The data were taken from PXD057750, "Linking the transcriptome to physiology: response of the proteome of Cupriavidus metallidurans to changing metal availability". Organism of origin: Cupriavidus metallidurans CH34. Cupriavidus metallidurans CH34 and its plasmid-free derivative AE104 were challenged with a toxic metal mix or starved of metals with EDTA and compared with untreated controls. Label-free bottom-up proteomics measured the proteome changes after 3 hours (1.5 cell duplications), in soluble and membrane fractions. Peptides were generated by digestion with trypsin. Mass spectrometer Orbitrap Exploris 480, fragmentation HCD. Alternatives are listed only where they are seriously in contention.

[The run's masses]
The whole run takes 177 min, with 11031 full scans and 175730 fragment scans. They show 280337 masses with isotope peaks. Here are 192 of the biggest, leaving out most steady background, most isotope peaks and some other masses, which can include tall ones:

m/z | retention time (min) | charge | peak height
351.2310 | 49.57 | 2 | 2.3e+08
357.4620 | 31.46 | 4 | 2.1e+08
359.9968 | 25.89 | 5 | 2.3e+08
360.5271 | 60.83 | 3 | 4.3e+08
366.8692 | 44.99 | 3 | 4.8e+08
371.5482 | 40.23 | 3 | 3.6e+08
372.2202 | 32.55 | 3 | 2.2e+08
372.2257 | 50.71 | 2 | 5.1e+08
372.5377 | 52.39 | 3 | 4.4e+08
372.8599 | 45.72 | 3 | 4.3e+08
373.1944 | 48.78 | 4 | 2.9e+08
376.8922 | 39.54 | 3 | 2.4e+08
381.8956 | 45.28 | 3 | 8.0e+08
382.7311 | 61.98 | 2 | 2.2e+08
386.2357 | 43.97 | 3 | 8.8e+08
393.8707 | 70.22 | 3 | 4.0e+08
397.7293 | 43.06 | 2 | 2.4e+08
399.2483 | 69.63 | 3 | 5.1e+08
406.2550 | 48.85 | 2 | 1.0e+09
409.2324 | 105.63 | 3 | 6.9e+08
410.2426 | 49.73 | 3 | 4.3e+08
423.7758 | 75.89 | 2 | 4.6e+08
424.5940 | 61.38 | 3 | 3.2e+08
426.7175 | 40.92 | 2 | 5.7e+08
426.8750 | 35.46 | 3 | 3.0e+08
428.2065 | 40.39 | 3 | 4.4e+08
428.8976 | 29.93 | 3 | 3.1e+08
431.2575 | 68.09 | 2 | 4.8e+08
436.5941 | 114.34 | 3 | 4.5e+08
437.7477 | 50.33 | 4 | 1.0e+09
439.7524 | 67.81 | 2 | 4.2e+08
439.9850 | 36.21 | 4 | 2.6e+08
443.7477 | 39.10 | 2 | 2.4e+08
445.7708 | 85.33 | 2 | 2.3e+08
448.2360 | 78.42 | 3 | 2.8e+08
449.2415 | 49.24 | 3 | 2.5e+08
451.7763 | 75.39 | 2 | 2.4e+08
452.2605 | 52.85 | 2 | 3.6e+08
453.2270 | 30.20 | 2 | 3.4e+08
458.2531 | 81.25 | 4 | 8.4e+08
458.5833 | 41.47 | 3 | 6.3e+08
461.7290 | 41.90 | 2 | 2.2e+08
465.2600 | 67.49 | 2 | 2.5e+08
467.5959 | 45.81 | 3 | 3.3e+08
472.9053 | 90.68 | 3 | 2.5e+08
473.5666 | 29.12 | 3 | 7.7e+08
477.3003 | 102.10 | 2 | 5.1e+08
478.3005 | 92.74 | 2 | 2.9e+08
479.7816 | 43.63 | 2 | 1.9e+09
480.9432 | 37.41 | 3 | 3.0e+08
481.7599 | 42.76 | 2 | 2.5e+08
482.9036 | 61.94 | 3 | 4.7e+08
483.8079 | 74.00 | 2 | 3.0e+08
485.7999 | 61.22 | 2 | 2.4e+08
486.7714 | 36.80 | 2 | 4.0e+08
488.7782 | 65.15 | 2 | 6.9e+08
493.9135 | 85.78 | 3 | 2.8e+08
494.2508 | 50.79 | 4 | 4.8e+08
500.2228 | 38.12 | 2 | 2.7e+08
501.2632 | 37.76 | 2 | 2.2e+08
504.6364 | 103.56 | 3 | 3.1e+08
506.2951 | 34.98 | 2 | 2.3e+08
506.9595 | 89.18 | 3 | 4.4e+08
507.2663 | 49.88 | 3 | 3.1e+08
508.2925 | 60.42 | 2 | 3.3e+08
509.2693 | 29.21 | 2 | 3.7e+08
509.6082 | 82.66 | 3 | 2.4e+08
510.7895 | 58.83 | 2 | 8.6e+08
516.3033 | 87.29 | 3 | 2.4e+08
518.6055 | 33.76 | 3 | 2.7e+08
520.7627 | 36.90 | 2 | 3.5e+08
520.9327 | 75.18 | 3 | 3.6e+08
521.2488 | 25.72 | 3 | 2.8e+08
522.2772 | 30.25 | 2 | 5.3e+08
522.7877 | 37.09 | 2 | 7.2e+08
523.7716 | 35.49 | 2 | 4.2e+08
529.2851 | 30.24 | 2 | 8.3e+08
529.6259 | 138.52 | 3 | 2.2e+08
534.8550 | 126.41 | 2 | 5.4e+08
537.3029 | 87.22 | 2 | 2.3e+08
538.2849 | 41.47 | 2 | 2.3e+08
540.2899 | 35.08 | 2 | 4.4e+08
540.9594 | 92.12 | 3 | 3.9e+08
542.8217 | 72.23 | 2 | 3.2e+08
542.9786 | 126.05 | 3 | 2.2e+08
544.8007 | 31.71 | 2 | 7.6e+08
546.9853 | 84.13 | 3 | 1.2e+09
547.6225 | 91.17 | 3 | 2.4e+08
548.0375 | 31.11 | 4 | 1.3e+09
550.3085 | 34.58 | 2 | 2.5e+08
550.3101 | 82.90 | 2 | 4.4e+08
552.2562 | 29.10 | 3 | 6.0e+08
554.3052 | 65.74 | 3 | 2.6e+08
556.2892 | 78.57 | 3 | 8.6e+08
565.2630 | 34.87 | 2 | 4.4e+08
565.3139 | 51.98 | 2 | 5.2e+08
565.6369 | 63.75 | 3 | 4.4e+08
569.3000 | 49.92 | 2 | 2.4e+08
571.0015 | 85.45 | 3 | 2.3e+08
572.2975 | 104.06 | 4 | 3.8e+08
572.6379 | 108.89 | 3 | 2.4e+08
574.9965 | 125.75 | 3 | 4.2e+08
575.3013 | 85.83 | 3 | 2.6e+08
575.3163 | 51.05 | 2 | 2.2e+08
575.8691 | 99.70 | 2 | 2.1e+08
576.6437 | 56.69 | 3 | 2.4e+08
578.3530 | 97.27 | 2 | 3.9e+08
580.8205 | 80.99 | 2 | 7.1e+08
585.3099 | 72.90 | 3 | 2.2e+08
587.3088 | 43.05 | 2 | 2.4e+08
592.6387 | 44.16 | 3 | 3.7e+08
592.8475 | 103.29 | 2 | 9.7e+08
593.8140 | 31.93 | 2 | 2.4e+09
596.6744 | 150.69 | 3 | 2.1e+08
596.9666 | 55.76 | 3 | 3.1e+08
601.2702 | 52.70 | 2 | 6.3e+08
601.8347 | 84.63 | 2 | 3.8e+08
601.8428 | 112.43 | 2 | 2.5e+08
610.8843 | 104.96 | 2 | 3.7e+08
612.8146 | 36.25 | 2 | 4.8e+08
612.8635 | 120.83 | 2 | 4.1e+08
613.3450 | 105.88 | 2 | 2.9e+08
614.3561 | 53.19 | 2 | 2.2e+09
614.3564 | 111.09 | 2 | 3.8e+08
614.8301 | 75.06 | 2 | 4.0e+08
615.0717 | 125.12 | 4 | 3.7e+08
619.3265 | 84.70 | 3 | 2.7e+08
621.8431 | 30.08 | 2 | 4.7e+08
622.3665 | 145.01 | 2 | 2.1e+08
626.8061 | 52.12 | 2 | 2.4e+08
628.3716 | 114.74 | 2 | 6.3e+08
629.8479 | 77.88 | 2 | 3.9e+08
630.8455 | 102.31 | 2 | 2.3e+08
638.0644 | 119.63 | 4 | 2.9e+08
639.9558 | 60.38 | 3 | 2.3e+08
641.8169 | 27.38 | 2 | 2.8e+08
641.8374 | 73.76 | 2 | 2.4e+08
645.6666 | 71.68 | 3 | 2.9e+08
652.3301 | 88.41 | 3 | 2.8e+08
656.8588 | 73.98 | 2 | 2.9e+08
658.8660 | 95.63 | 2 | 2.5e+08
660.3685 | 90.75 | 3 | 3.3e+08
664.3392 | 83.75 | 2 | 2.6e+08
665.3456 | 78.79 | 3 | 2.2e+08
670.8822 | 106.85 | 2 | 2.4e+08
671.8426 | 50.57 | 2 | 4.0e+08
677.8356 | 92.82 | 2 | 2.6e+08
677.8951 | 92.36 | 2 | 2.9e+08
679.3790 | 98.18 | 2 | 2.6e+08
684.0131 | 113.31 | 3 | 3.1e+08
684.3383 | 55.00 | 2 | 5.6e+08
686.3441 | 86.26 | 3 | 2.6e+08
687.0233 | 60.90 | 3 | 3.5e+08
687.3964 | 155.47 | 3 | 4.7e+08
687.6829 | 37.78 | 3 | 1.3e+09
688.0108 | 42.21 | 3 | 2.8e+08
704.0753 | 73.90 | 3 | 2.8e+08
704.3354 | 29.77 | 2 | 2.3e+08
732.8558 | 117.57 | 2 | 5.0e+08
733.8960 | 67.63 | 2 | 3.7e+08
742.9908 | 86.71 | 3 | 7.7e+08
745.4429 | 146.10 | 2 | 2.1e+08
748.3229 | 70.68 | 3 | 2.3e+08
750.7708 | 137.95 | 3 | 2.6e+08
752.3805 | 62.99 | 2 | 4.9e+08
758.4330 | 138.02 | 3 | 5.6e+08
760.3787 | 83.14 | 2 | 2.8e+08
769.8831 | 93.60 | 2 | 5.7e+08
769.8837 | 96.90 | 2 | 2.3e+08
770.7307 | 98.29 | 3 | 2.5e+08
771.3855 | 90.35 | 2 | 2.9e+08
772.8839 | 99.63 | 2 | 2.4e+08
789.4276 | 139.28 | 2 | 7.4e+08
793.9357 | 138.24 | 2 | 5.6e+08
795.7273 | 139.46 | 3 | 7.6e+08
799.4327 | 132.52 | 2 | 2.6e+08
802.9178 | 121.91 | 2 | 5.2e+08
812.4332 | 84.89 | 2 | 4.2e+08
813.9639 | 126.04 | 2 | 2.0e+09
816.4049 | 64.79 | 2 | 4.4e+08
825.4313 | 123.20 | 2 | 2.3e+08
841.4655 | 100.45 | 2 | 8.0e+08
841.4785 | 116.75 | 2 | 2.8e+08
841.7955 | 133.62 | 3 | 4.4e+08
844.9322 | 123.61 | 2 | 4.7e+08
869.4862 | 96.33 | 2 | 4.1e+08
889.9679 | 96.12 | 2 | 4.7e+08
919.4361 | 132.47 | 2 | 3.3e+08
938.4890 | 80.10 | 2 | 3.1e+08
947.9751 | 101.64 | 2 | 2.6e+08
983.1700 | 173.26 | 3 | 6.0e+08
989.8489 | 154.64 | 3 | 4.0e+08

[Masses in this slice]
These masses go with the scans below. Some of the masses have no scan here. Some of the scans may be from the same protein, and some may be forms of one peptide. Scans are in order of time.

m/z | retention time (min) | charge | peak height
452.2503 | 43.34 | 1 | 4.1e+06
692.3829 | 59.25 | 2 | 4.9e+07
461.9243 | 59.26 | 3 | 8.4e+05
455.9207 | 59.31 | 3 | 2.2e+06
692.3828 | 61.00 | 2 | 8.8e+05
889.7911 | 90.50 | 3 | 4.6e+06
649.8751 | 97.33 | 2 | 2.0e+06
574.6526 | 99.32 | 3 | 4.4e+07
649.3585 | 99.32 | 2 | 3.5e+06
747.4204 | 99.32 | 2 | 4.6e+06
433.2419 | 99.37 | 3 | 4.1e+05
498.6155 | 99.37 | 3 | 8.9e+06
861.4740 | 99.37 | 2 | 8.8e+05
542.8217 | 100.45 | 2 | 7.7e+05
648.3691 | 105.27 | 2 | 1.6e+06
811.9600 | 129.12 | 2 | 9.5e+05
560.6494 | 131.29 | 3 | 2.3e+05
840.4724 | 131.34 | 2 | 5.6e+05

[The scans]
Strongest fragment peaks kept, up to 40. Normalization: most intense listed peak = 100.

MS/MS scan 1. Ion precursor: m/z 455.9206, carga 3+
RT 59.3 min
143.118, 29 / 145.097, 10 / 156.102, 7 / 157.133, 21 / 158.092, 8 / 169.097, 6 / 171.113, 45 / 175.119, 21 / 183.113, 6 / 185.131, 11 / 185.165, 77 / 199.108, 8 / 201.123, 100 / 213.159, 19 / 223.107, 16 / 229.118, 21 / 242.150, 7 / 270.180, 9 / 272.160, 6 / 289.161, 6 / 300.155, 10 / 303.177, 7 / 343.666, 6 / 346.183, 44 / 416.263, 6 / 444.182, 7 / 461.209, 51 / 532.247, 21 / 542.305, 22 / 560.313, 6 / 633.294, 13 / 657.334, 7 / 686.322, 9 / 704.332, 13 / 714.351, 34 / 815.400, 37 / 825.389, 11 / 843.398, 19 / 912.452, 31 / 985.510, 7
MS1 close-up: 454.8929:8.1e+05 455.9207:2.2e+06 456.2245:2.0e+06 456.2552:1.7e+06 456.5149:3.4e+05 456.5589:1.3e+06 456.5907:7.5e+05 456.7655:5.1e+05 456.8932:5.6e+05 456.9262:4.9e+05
Top hit: VIGIAPTGD[Dehydrated]GTAGVR - 0.45 / VIGIAPTGDGT[Dehydrated]AGVR - 0.40 / another sequence or form - 0.15
Source protein: Heavy metal cation tricomponent efflux membrane fusion protein NimB (CzcB-like) (nimB, Q1LBD5)
Peak identities (first sequence): 175.119 (y1); 560.313 (y6); 657.334 (y7); 714.351 (y8); 815.400 (y9); 912.452 (y10); 213.159 (b2); 270.180 (b3); 158.092 (y1-NH3); 542.305 (y6-H2O); 185.165 (a2); 242.150 (GIA internal)

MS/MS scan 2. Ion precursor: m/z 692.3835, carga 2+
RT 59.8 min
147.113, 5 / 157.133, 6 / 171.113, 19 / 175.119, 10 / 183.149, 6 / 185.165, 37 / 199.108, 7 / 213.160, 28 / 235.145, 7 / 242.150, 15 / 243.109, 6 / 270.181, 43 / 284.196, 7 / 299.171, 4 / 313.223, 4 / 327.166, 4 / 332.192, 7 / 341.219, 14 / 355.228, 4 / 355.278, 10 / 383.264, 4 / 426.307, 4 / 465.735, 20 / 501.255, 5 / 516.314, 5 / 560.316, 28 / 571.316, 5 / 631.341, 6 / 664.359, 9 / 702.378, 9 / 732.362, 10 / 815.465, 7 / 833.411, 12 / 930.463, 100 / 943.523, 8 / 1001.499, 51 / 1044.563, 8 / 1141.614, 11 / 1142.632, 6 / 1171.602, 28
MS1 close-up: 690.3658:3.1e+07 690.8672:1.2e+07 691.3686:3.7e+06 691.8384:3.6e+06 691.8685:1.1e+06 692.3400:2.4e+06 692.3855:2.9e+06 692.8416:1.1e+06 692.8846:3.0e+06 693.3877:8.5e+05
Top hit: VIGIAPTGDGTAGVR - 0.99
Source protein: Heavy metal cation tricomponent efflux membrane fusion protein NimB (CzcB-like) (nimB, Q1LBD5)
Peak identities: 175.119 (y1); 560.316 (y6); 732.362 (y8); 833.411 (y9); 930.463 (y10); 465.735 (y10++); 1001.499 (y11); 501.255 (y11++); 1171.602 (y13); 213.160 (b2); 270.181 (b3); 383.264 (b4); 185.165 (a2); 171.113 (IG internal); 199.108 (PT internal); 242.150 (GIA internal); 284.196 (IGI internal); 327.166 (APTG internal)

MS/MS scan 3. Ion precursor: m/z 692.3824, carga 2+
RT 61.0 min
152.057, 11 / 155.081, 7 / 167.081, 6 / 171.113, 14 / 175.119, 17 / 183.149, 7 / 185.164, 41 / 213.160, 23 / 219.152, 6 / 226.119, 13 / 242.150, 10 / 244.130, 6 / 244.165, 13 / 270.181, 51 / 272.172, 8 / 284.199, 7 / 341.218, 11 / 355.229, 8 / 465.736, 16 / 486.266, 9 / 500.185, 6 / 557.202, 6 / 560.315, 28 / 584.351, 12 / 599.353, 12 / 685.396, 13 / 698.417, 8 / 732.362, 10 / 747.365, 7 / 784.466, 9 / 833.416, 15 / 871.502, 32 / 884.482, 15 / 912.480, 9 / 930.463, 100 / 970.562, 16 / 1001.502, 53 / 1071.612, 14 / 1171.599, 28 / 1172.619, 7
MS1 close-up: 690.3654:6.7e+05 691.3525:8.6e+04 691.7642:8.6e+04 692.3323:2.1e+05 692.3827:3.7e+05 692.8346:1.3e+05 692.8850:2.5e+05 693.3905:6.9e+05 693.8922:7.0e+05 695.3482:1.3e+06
Same precursor as scan 2. Shared peaks include scan 2's y1, y6, y8, y9, y10, y10++, y11 and y13.
Top hit: VIGIAPTGDGTAGVR - 0.99
Source protein: Heavy metal cation tricomponent efflux membrane fusion protein NimB (CzcB-like) (nimB, Q1LBD5)
Peak identities: 175.119 (y1); 560.315 (y6); 732.362 (y8); 833.416 (y9); 930.463 (y10); 465.736 (y10++); 1001.502 (y11); 1171.599 (y13); 213.160 (b2); 270.181 (b3); 486.266 (y5-NH3); 185.164 (a2); 171.113 (IG internal); 242.150 (GIA internal)

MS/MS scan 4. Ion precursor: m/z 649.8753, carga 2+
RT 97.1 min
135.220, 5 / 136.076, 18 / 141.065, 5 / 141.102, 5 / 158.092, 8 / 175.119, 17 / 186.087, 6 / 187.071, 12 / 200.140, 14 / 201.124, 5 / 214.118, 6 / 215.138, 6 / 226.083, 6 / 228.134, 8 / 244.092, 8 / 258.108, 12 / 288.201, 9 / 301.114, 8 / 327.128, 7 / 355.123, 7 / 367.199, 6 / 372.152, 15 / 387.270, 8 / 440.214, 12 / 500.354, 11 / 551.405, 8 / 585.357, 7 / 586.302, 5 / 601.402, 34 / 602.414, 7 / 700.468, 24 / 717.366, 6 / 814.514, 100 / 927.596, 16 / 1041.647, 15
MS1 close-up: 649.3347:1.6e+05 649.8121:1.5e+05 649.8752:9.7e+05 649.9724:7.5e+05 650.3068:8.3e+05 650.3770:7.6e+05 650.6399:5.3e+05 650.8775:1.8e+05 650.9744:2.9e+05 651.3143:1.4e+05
Top hit: AGENINVTLVLR - 0.99
Source protein: Heavy metal cation tricomponent efflux membrane fusion protein NimB (CzcB-like) (nimB, Q1LBD5)
Peak identities: 175.119 (y1); 288.201 (y2); 387.270 (y3); 500.354 (y4); 601.402 (y5); 700.468 (y6); 814.514 (y7); 927.596 (y8); 1041.647 (y9); 258.108 (b3); 372.152 (b4); 158.092 (y1-NH3); 355.123 (b4-NH3); 187.071 (GE internal); 200.140 (NI-CO internal); 201.124 (VT internal); 214.118 (NV internal); 215.138 (TL internal); 226.083 (EN-H2O internal); 228.134 (NI internal); 244.092 (EN internal); 301.114 (GEN internal)

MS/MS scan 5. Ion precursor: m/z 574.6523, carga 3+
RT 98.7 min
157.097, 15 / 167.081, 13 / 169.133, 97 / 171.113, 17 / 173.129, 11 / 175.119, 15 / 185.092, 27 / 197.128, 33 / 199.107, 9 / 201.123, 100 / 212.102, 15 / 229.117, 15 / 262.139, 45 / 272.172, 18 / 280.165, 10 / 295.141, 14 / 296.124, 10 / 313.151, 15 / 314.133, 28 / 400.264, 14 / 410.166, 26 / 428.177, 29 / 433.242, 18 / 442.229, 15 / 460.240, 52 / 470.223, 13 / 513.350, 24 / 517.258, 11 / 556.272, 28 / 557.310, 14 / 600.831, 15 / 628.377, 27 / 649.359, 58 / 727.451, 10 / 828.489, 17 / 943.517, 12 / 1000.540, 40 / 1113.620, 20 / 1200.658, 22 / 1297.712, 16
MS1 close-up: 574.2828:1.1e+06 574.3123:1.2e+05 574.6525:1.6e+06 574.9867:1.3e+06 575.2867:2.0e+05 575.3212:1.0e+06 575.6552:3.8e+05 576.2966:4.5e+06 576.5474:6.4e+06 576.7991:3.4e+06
Top hit: DIPVPSLGDTVDIKPR - 0.99
Source protein: Heavy metal cation tricomponent efflux membrane fusion protein NimB (CzcB-like) (nimB, Q1LBD5)
Peak identities: 175.119 (y1); 272.172 (y2); 400.264 (y3); 513.350 (y4); 628.377 (y5); 727.451 (y6); 828.489 (y7); 943.517 (y8); 1000.540 (y9); 1113.620 (y10); 557.310 (y10++); 1200.658 (y11); 600.831 (y11++); 1297.712 (y12); 649.359 (y12++); 229.117 (b2); 201.123 (a2); 157.097 (PS-CO internal); 167.081 (PS-H2O internal); 169.133 (PV-CO internal); 171.113 (LG internal); 185.092 (PS internal); 197.128 (PV internal); 470.223 (PSLGD internal)

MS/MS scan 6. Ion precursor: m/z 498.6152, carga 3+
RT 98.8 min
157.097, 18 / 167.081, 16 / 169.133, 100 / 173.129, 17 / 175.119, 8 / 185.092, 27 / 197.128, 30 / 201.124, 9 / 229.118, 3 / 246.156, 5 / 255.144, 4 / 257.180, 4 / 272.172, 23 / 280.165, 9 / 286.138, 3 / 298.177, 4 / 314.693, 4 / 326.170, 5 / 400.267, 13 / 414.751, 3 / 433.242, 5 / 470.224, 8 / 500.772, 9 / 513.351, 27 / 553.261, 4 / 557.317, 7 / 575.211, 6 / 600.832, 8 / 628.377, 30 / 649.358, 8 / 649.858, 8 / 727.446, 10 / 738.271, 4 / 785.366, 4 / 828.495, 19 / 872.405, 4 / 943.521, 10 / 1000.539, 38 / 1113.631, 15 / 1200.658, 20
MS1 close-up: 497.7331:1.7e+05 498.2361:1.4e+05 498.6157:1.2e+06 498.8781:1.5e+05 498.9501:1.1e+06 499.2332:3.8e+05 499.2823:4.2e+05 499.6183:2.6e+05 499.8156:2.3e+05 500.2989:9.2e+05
Compared with scan 5, this peptide measures about 228.11 Da lighter. The peaks in common include scan 5's y7, y8, y9, y10, y10++, y11, y11++ and y12++.
Top hit: PVPSLGDTVDIKPR - 0.99
Source protein: Heavy metal cation tricomponent efflux membrane fusion protein NimB (CzcB-like) (nimB, Q1LBD5)
Peak identities: 175.119 (y1); 272.172 (y2); 400.267 (y3); 513.351 (y4); 257.180 (y4++); 628.377 (y5); 314.693 (y5++); 727.446 (y6); 828.495 (y7); 414.751 (y7++); 943.521 (y8); 1000.539 (y9); 500.772 (y9++); 1113.631 (y10); 557.317 (y10++); 1200.658 (y11); 600.832 (y11++); 649.358 (y12++); 433.242 (y12+++); 197.128 (b2); 255.144 (y2-NH3); 169.133 (a2); 157.097 (PS-CO internal); 167.081 (PS-H2O internal); 173.129 (SL-CO internal); 185.092 (PS internal); 201.124 (SL internal); 229.118 (DI internal); 280.165 (PSL-H2O internal); 286.138 (LGD internal); 298.177 (PSL internal); 470.224 (PSLGD internal); 649.858 (y12++ 13C)

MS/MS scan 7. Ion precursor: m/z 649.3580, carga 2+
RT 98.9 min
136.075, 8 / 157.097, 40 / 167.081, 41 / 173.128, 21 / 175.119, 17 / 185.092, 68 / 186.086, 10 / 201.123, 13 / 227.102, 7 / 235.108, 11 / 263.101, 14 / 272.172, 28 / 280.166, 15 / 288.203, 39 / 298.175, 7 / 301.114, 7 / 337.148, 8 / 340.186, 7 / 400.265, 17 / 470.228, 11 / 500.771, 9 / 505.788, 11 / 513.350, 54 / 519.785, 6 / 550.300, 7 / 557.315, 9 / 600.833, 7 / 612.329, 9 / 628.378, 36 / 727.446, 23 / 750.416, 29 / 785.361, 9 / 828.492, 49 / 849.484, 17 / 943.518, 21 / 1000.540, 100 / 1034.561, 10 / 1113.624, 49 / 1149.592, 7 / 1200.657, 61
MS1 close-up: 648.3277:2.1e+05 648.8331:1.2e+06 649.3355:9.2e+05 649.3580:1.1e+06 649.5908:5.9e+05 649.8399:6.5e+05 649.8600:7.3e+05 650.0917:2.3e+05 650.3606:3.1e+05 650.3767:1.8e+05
Compared with scan 6, this peptide measures about 196.12 Da lighter. Recurring here: scan 6's y7, y8, y9, y9++, y10, y10++, y11 and y11++.
Top hit: PSLGDTVDIKPR - 0.99
Source protein: Heavy metal cation tricomponent efflux membrane fusion protein NimB (CzcB-like) (nimB, Q1LBD5)
Peak identities: 175.119 (y1); 272.172 (y2); 400.265 (y3); 513.350 (y4); 628.378 (y5); 727.446 (y6); 828.492 (y7); 943.518 (y8); 1000.540 (y9); 500.771 (y9++); 1113.624 (y10); 557.315 (y10++); 1200.657 (y11); 600.833 (y11++); 185.092 (b2); 298.175 (b3); 470.228 (b5); 785.361 (b8); 167.081 (b2-H2O); 280.166 (b3-H2O); 157.097 (a2); 173.128 (SL-CO internal); 201.123 (SL internal)

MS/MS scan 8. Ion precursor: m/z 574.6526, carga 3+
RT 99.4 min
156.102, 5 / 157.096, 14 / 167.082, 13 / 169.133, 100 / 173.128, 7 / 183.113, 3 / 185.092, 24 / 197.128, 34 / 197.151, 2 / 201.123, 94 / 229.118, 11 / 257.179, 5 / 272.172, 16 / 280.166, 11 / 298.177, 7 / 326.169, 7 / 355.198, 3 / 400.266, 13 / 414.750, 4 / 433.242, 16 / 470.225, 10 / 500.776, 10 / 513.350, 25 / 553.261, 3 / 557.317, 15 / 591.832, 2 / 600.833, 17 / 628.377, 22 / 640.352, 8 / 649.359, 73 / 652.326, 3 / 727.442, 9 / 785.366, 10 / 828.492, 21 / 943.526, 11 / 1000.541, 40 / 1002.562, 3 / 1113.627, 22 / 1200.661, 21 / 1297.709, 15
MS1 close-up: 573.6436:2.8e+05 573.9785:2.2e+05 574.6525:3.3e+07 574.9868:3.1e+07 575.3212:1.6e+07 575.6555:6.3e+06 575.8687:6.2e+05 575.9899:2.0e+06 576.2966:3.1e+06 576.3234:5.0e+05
Same precursor as scan 5. Shared peaks include that scan's y8, y9, y10, y10++, y11, y11++, y12 and y12++.
Top hit: DIPVPSLGDTVDIKPR - 0.99
Source protein: Heavy metal cation tricomponent efflux membrane fusion protein NimB (CzcB-like) (nimB, Q1LBD5)
Peak identities: 272.172 (y2); 400.266 (y3); 513.350 (y4); 257.179 (y4++); 628.377 (y5); 727.442 (y6); 828.492 (y7); 414.750 (y7++); 943.526 (y8); 1000.541 (y9); 500.776 (y9++); 1113.627 (y10); 557.317 (y10++); 1200.661 (y11); 600.833 (y11++); 1297.709 (y12); 649.359 (y12++); 229.118 (b2); 326.169 (b3); 591.832 (y11-H2O++); 640.352 (y12-H2O++); 201.123 (a2); 298.177 (a3); 157.096 (PS-CO internal); 167.082 (PS-H2O internal); 169.133 (PV-CO internal); 185.092 (PS internal); 197.128 (PV internal); 355.198 (PSLG internal); 470.225 (PSLGD internal)

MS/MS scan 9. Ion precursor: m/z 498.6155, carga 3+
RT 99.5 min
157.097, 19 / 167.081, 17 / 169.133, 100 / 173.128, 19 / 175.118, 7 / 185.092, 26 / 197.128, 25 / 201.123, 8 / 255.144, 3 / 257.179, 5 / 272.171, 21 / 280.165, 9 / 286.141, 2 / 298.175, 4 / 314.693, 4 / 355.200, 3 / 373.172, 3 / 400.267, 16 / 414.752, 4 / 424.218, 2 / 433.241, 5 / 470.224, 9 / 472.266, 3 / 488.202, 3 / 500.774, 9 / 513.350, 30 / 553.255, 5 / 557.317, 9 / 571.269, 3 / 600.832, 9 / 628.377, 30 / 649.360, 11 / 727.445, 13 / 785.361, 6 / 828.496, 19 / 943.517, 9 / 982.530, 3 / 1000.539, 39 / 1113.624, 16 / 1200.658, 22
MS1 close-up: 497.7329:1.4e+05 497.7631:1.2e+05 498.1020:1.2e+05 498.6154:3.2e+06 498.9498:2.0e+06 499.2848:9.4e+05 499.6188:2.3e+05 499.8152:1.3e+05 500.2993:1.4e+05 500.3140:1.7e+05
Same precursor as scan 6. Shared peaks include that scan's y9, y9++, y10, y10++, y11, y11++, y12++ and y12+++.
Top hit: PVPSLGDTVDIKPR - 0.99
Source protein: Heavy metal cation tricomponent efflux membrane fusion protein NimB (CzcB-like) (nimB, Q1LBD5)
Peak identities: 175.118 (y1); 272.171 (y2); 400.267 (y3); 513.350 (y4); 257.179 (y4++); 628.377 (y5); 314.693 (y5++); 727.445 (y6); 828.496 (y7); 414.752 (y7++); 943.517 (y8); 472.266 (y8++); 1000.539 (y9); 500.774 (y9++); 1113.624 (y10); 557.317 (y10++); 1200.658 (y11); 600.832 (y11++); 649.360 (y12++); 433.241 (y12+++); 197.128 (b2); 255.144 (y2-NH3); 982.530 (y9-H2O); 169.133 (a2); 157.097 (PS-CO internal); 167.081 (PS-H2O internal); 173.128 (SL-CO internal); 185.092 (PS internal); 201.123 (SL internal); 280.165 (PSL-H2O internal); 286.141 (LGD internal); 298.175 (PSL internal); 355.200 (PSLG internal); 373.172 (SLGD internal); 470.224 (PSLGD internal); 571.269 (PSLGDT internal)

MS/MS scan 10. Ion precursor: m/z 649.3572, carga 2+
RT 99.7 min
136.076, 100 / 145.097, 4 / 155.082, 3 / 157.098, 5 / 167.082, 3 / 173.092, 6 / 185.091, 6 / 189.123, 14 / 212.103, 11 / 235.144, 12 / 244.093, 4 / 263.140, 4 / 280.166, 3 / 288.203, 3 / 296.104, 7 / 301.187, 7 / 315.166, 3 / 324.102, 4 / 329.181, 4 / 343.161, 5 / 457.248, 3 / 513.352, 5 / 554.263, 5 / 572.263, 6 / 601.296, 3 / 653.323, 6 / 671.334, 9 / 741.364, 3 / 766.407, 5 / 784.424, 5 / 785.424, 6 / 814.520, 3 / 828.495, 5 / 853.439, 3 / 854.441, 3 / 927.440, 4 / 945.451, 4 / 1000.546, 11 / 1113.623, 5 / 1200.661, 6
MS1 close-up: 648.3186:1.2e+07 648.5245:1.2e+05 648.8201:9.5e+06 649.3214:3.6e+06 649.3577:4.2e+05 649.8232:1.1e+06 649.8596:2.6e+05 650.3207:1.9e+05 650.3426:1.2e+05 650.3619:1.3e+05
Same precursor as scan 7. The peaks in common include that scan's b2, y4, y7, y9, y10 and y11.
Top hit: PSLGDTVDIKPR - 0.85 / another sequence or form - 0.15
Source protein: Heavy metal cation tricomponent efflux membrane fusion protein NimB (CzcB-like) (nimB, Q1LBD5)
Peak identities: 513.352 (y4); 828.495 (y7); 1000.546 (y9); 1113.623 (y10); 1200.661 (y11); 185.091 (b2); 167.082 (b2-H2O); 280.166 (b3-H2O); 157.098 (a2)

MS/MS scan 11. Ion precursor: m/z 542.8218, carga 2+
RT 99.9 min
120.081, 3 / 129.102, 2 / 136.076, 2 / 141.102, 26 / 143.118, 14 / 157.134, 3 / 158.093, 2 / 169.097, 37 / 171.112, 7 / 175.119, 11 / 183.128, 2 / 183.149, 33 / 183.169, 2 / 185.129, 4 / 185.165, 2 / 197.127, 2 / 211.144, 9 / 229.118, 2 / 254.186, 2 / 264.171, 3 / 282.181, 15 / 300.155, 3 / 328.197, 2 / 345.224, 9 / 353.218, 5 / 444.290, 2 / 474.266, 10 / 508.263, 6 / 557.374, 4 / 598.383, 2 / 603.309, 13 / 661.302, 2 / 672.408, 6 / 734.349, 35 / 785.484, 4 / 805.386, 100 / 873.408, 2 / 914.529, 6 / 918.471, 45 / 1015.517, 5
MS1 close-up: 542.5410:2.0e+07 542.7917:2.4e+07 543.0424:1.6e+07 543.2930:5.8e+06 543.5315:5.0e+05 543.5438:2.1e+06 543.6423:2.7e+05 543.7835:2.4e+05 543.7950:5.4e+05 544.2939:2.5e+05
Top hit: AVELDLLVGR - 0.80 / AVELDLVLGR - 0.10
Source protein: Heavy metal cation tricomponent efflux membrane fusion protein NimB (CzcB-like) (nimB, Q1LBD5), if the peptide is right
Peak identities (first sequence): 175.119 (y1); 444.290 (y4); 557.374 (y5); 672.408 (y6); 785.484 (y7); 914.529 (y8); 171.112 (b2); 300.155 (b3); 158.093 (y1-NH3); 143.118 (a2)

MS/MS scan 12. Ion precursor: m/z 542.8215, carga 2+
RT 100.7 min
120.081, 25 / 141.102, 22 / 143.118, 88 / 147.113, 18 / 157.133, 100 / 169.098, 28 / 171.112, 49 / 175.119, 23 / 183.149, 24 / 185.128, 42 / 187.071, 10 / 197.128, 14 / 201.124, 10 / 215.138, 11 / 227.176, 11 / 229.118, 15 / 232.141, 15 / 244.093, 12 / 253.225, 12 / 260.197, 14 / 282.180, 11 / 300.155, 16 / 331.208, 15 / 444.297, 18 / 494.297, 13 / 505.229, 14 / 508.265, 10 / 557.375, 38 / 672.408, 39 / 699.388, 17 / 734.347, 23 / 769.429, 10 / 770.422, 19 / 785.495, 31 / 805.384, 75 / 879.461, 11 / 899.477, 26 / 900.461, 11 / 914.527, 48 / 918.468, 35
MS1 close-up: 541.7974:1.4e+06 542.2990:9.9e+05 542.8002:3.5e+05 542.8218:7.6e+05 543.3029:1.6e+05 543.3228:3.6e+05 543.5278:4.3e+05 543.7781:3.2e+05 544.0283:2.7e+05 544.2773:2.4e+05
Top hit: AVELDLLVGR - 0.99
Source protein: Heavy metal cation tricomponent efflux membrane fusion protein NimB (CzcB-like) (nimB, Q1LBD5)
Peak identities: 175.119 (y1); 232.141 (y2); 331.208 (y3); 444.297 (y4); 557.375 (y5); 672.408 (y6); 785.495 (y7); 914.527 (y8); 171.112 (b2); 300.155 (b3); 143.118 (a2)

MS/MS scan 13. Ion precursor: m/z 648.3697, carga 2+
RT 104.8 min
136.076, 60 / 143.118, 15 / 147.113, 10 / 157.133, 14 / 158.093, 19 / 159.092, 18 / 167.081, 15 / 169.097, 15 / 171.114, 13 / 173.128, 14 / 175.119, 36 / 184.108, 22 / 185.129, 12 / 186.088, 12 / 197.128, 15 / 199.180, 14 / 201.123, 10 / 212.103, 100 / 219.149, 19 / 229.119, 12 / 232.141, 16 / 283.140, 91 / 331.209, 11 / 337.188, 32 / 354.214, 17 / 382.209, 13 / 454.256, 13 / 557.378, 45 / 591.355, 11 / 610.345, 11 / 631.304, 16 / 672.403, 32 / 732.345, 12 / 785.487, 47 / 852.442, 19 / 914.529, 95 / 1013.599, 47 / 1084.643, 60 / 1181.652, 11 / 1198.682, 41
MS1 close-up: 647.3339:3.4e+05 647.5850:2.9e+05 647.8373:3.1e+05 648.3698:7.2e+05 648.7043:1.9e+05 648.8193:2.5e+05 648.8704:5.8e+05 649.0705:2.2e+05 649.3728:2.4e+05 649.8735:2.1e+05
Against scan 12, the neutral mass is about 211.10 Da heavier. Shared peaks include scan 12's y1, y2, y3, y5, y6, y7 and y8. Shifted by that mass: scan 12's b2 to 382.209 (b4 here).
Top hit: PNAVELDLLVGR - 0.99
Source protein: Heavy metal cation tricomponent efflux membrane fusion protein NimB (CzcB-like) (nimB, Q1LBD5)
Peak identities: 175.119 (y1); 232.141 (y2); 331.209 (y3); 557.378 (y5); 672.403 (y6); 785.487 (y7); 914.529 (y8); 1013.599 (y9); 1084.643 (y10); 1198.682 (y11); 212.103 (b2); 283.140 (b3); 382.209 (b4); 852.442 (b8); 158.093 (y1-NH3); 1181.652 (y11-NH3); 184.108 (a2); 354.214 (a4); 143.118 (AV-CO internal); 171.114 (AV internal); 186.088 (NA internal); 201.123 (VE-CO internal); 229.119 (VE internal)

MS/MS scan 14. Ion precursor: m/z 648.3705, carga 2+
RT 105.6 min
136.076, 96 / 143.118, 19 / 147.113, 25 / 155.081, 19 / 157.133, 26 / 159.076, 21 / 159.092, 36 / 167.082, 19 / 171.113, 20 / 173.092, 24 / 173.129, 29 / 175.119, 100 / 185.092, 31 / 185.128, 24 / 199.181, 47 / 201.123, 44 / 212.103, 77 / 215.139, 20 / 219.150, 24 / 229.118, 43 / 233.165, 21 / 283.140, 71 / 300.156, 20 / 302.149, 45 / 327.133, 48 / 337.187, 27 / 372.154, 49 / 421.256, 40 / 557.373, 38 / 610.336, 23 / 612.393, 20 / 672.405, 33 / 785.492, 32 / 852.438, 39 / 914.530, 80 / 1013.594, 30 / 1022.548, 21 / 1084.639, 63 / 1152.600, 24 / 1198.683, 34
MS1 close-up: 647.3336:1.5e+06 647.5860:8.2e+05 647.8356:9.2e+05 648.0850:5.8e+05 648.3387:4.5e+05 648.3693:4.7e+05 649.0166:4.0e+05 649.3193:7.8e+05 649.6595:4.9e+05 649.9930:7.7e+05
The same precursor as scan 13. Shared peaks include that scan's y1, y5, y6, y7, y8, y9, y10 and y11.
Top hit: PNAVELDLLVGR - 0.99
Source protein: Heavy metal cation tricomponent efflux membrane fusion protein NimB (CzcB-like) (nimB, Q1LBD5)
Peak identities: 175.119 (y1); 557.373 (y5); 672.405 (y6); 785.492 (y7); 914.530 (y8); 1013.594 (y9); 1084.639 (y10); 1198.683 (y11); 212.103 (b2); 283.140 (b3); 852.438 (b8); 300.156 (AVE internal)

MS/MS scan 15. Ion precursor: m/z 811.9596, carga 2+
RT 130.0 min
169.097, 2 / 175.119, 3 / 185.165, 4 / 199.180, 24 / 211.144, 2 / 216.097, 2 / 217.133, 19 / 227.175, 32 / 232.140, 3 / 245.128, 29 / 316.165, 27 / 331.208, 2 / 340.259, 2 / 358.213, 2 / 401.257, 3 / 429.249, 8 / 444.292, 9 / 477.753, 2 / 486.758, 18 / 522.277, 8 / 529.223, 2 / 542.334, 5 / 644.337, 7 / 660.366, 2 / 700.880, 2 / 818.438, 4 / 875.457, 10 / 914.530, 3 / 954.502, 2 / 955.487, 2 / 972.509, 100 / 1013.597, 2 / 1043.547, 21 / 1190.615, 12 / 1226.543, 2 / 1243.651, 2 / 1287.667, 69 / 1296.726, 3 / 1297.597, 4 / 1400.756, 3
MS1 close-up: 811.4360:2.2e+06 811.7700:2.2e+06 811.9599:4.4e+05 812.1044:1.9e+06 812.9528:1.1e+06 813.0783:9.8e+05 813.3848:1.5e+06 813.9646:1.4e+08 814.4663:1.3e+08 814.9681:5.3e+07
Against scan 14, this peptide measures about 327.18 Da heavier. The peaks in common include that scan's y1, y8 and y9.
Top hit: IVDPNAVELDLLVGR - 0.90
Source protein: Heavy metal cation tricomponent efflux membrane fusion protein NimB (CzcB-like) (nimB, Q1LBD5)
Peak identities: 175.119 (y1); 232.140 (y2); 331.208 (y3); 444.292 (y4); 914.530 (y8); 1013.597 (y9); 185.165 (a2)

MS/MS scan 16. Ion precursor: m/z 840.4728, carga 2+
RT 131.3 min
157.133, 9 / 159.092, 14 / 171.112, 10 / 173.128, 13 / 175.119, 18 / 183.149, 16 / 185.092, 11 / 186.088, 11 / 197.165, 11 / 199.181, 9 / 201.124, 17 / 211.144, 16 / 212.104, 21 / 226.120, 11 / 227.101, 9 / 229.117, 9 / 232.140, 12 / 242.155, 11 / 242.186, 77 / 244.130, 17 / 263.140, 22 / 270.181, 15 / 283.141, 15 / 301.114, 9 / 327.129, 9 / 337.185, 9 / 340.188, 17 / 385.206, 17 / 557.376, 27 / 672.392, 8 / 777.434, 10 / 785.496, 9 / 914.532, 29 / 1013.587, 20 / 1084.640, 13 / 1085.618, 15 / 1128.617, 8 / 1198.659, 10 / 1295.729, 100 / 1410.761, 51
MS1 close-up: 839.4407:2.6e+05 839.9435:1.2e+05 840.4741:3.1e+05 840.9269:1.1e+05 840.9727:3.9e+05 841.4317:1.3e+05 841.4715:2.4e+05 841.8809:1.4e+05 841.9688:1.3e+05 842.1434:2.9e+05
Compared with scan 15, the neutral mass is about 57.03 Da heavier. Recurring here: scan 15's y1, y2, y8 and y9.
Top hit: [Carbamidomethyl]-IVDPNAVELDLLVGR - 0.85 / another sequence or form - 0.15
Source protein: Heavy metal cation tricomponent efflux membrane fusion protein NimB (CzcB-like) (nimB, Q1LBD5)
Peak identities: 175.119 (y1); 232.140 (y2); 557.376 (y5); 672.392 (y6); 785.496 (y7); 914.532 (y8); 1013.587 (y9); 1084.640 (y10); 1198.659 (y11); 1295.729 (y12); 1410.761 (y13); 171.112 (b1); 270.181 (b2); 385.206 (b3); 242.186 (a2); 186.088 (NA internal); 201.124 (VE-CO internal); 212.104 (PN internal); 229.117 (VE internal); 283.141 (PNA internal); 327.129 (DPN internal)

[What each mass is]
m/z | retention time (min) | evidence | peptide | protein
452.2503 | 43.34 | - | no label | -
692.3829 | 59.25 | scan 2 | VIGIAPTGDGTAGVR | nimB
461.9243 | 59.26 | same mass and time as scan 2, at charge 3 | VIGIAPTGDGTAGVR | nimB
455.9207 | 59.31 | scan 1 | VIGIAPTGD[Dehydrated]GTAGVR (site uncertain) | nimB
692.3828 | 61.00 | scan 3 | VIGIAPTGDGTAGVR | nimB
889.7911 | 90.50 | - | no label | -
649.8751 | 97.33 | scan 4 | AGENINVTLVLR | nimB
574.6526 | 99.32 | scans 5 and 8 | DIPVPSLGDTVDIKPR | nimB
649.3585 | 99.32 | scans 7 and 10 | PSLGDTVDIKPR | nimB
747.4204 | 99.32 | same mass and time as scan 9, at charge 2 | PVPSLGDTVDIKPR | nimB
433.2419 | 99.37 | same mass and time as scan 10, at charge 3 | PSLGDTVDIKPR | nimB
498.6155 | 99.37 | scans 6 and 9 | PVPSLGDTVDIKPR | nimB
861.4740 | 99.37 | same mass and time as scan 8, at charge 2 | DIPVPSLGDTVDIKPR | nimB
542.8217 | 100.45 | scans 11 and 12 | AVELDLLVGR | nimB
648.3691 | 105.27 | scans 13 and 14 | PNAVELDLLVGR | nimB
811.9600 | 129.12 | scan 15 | IVDPNAVELDLLVGR | nimB
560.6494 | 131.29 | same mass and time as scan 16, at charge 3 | [Carbamidomethyl]-IVDPNAVELDLLVGR | nimB
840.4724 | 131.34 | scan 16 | [Carbamidomethyl]-IVDPNAVELDLLVGR | nimB

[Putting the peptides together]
- Scans 1, 2, 3, 4, 5, 6, 7, 8, 9, 10, 12, 13, 14, 15 and 16: 8 peptides of Heavy metal cation tricomponent efflux membrane fusion protein NimB (CzcB-like) (nimB, Q1LBD5). These scans cover residues 213-243, 249-263 and 276-287 of its 366 residues. Scan 11 may belong here too.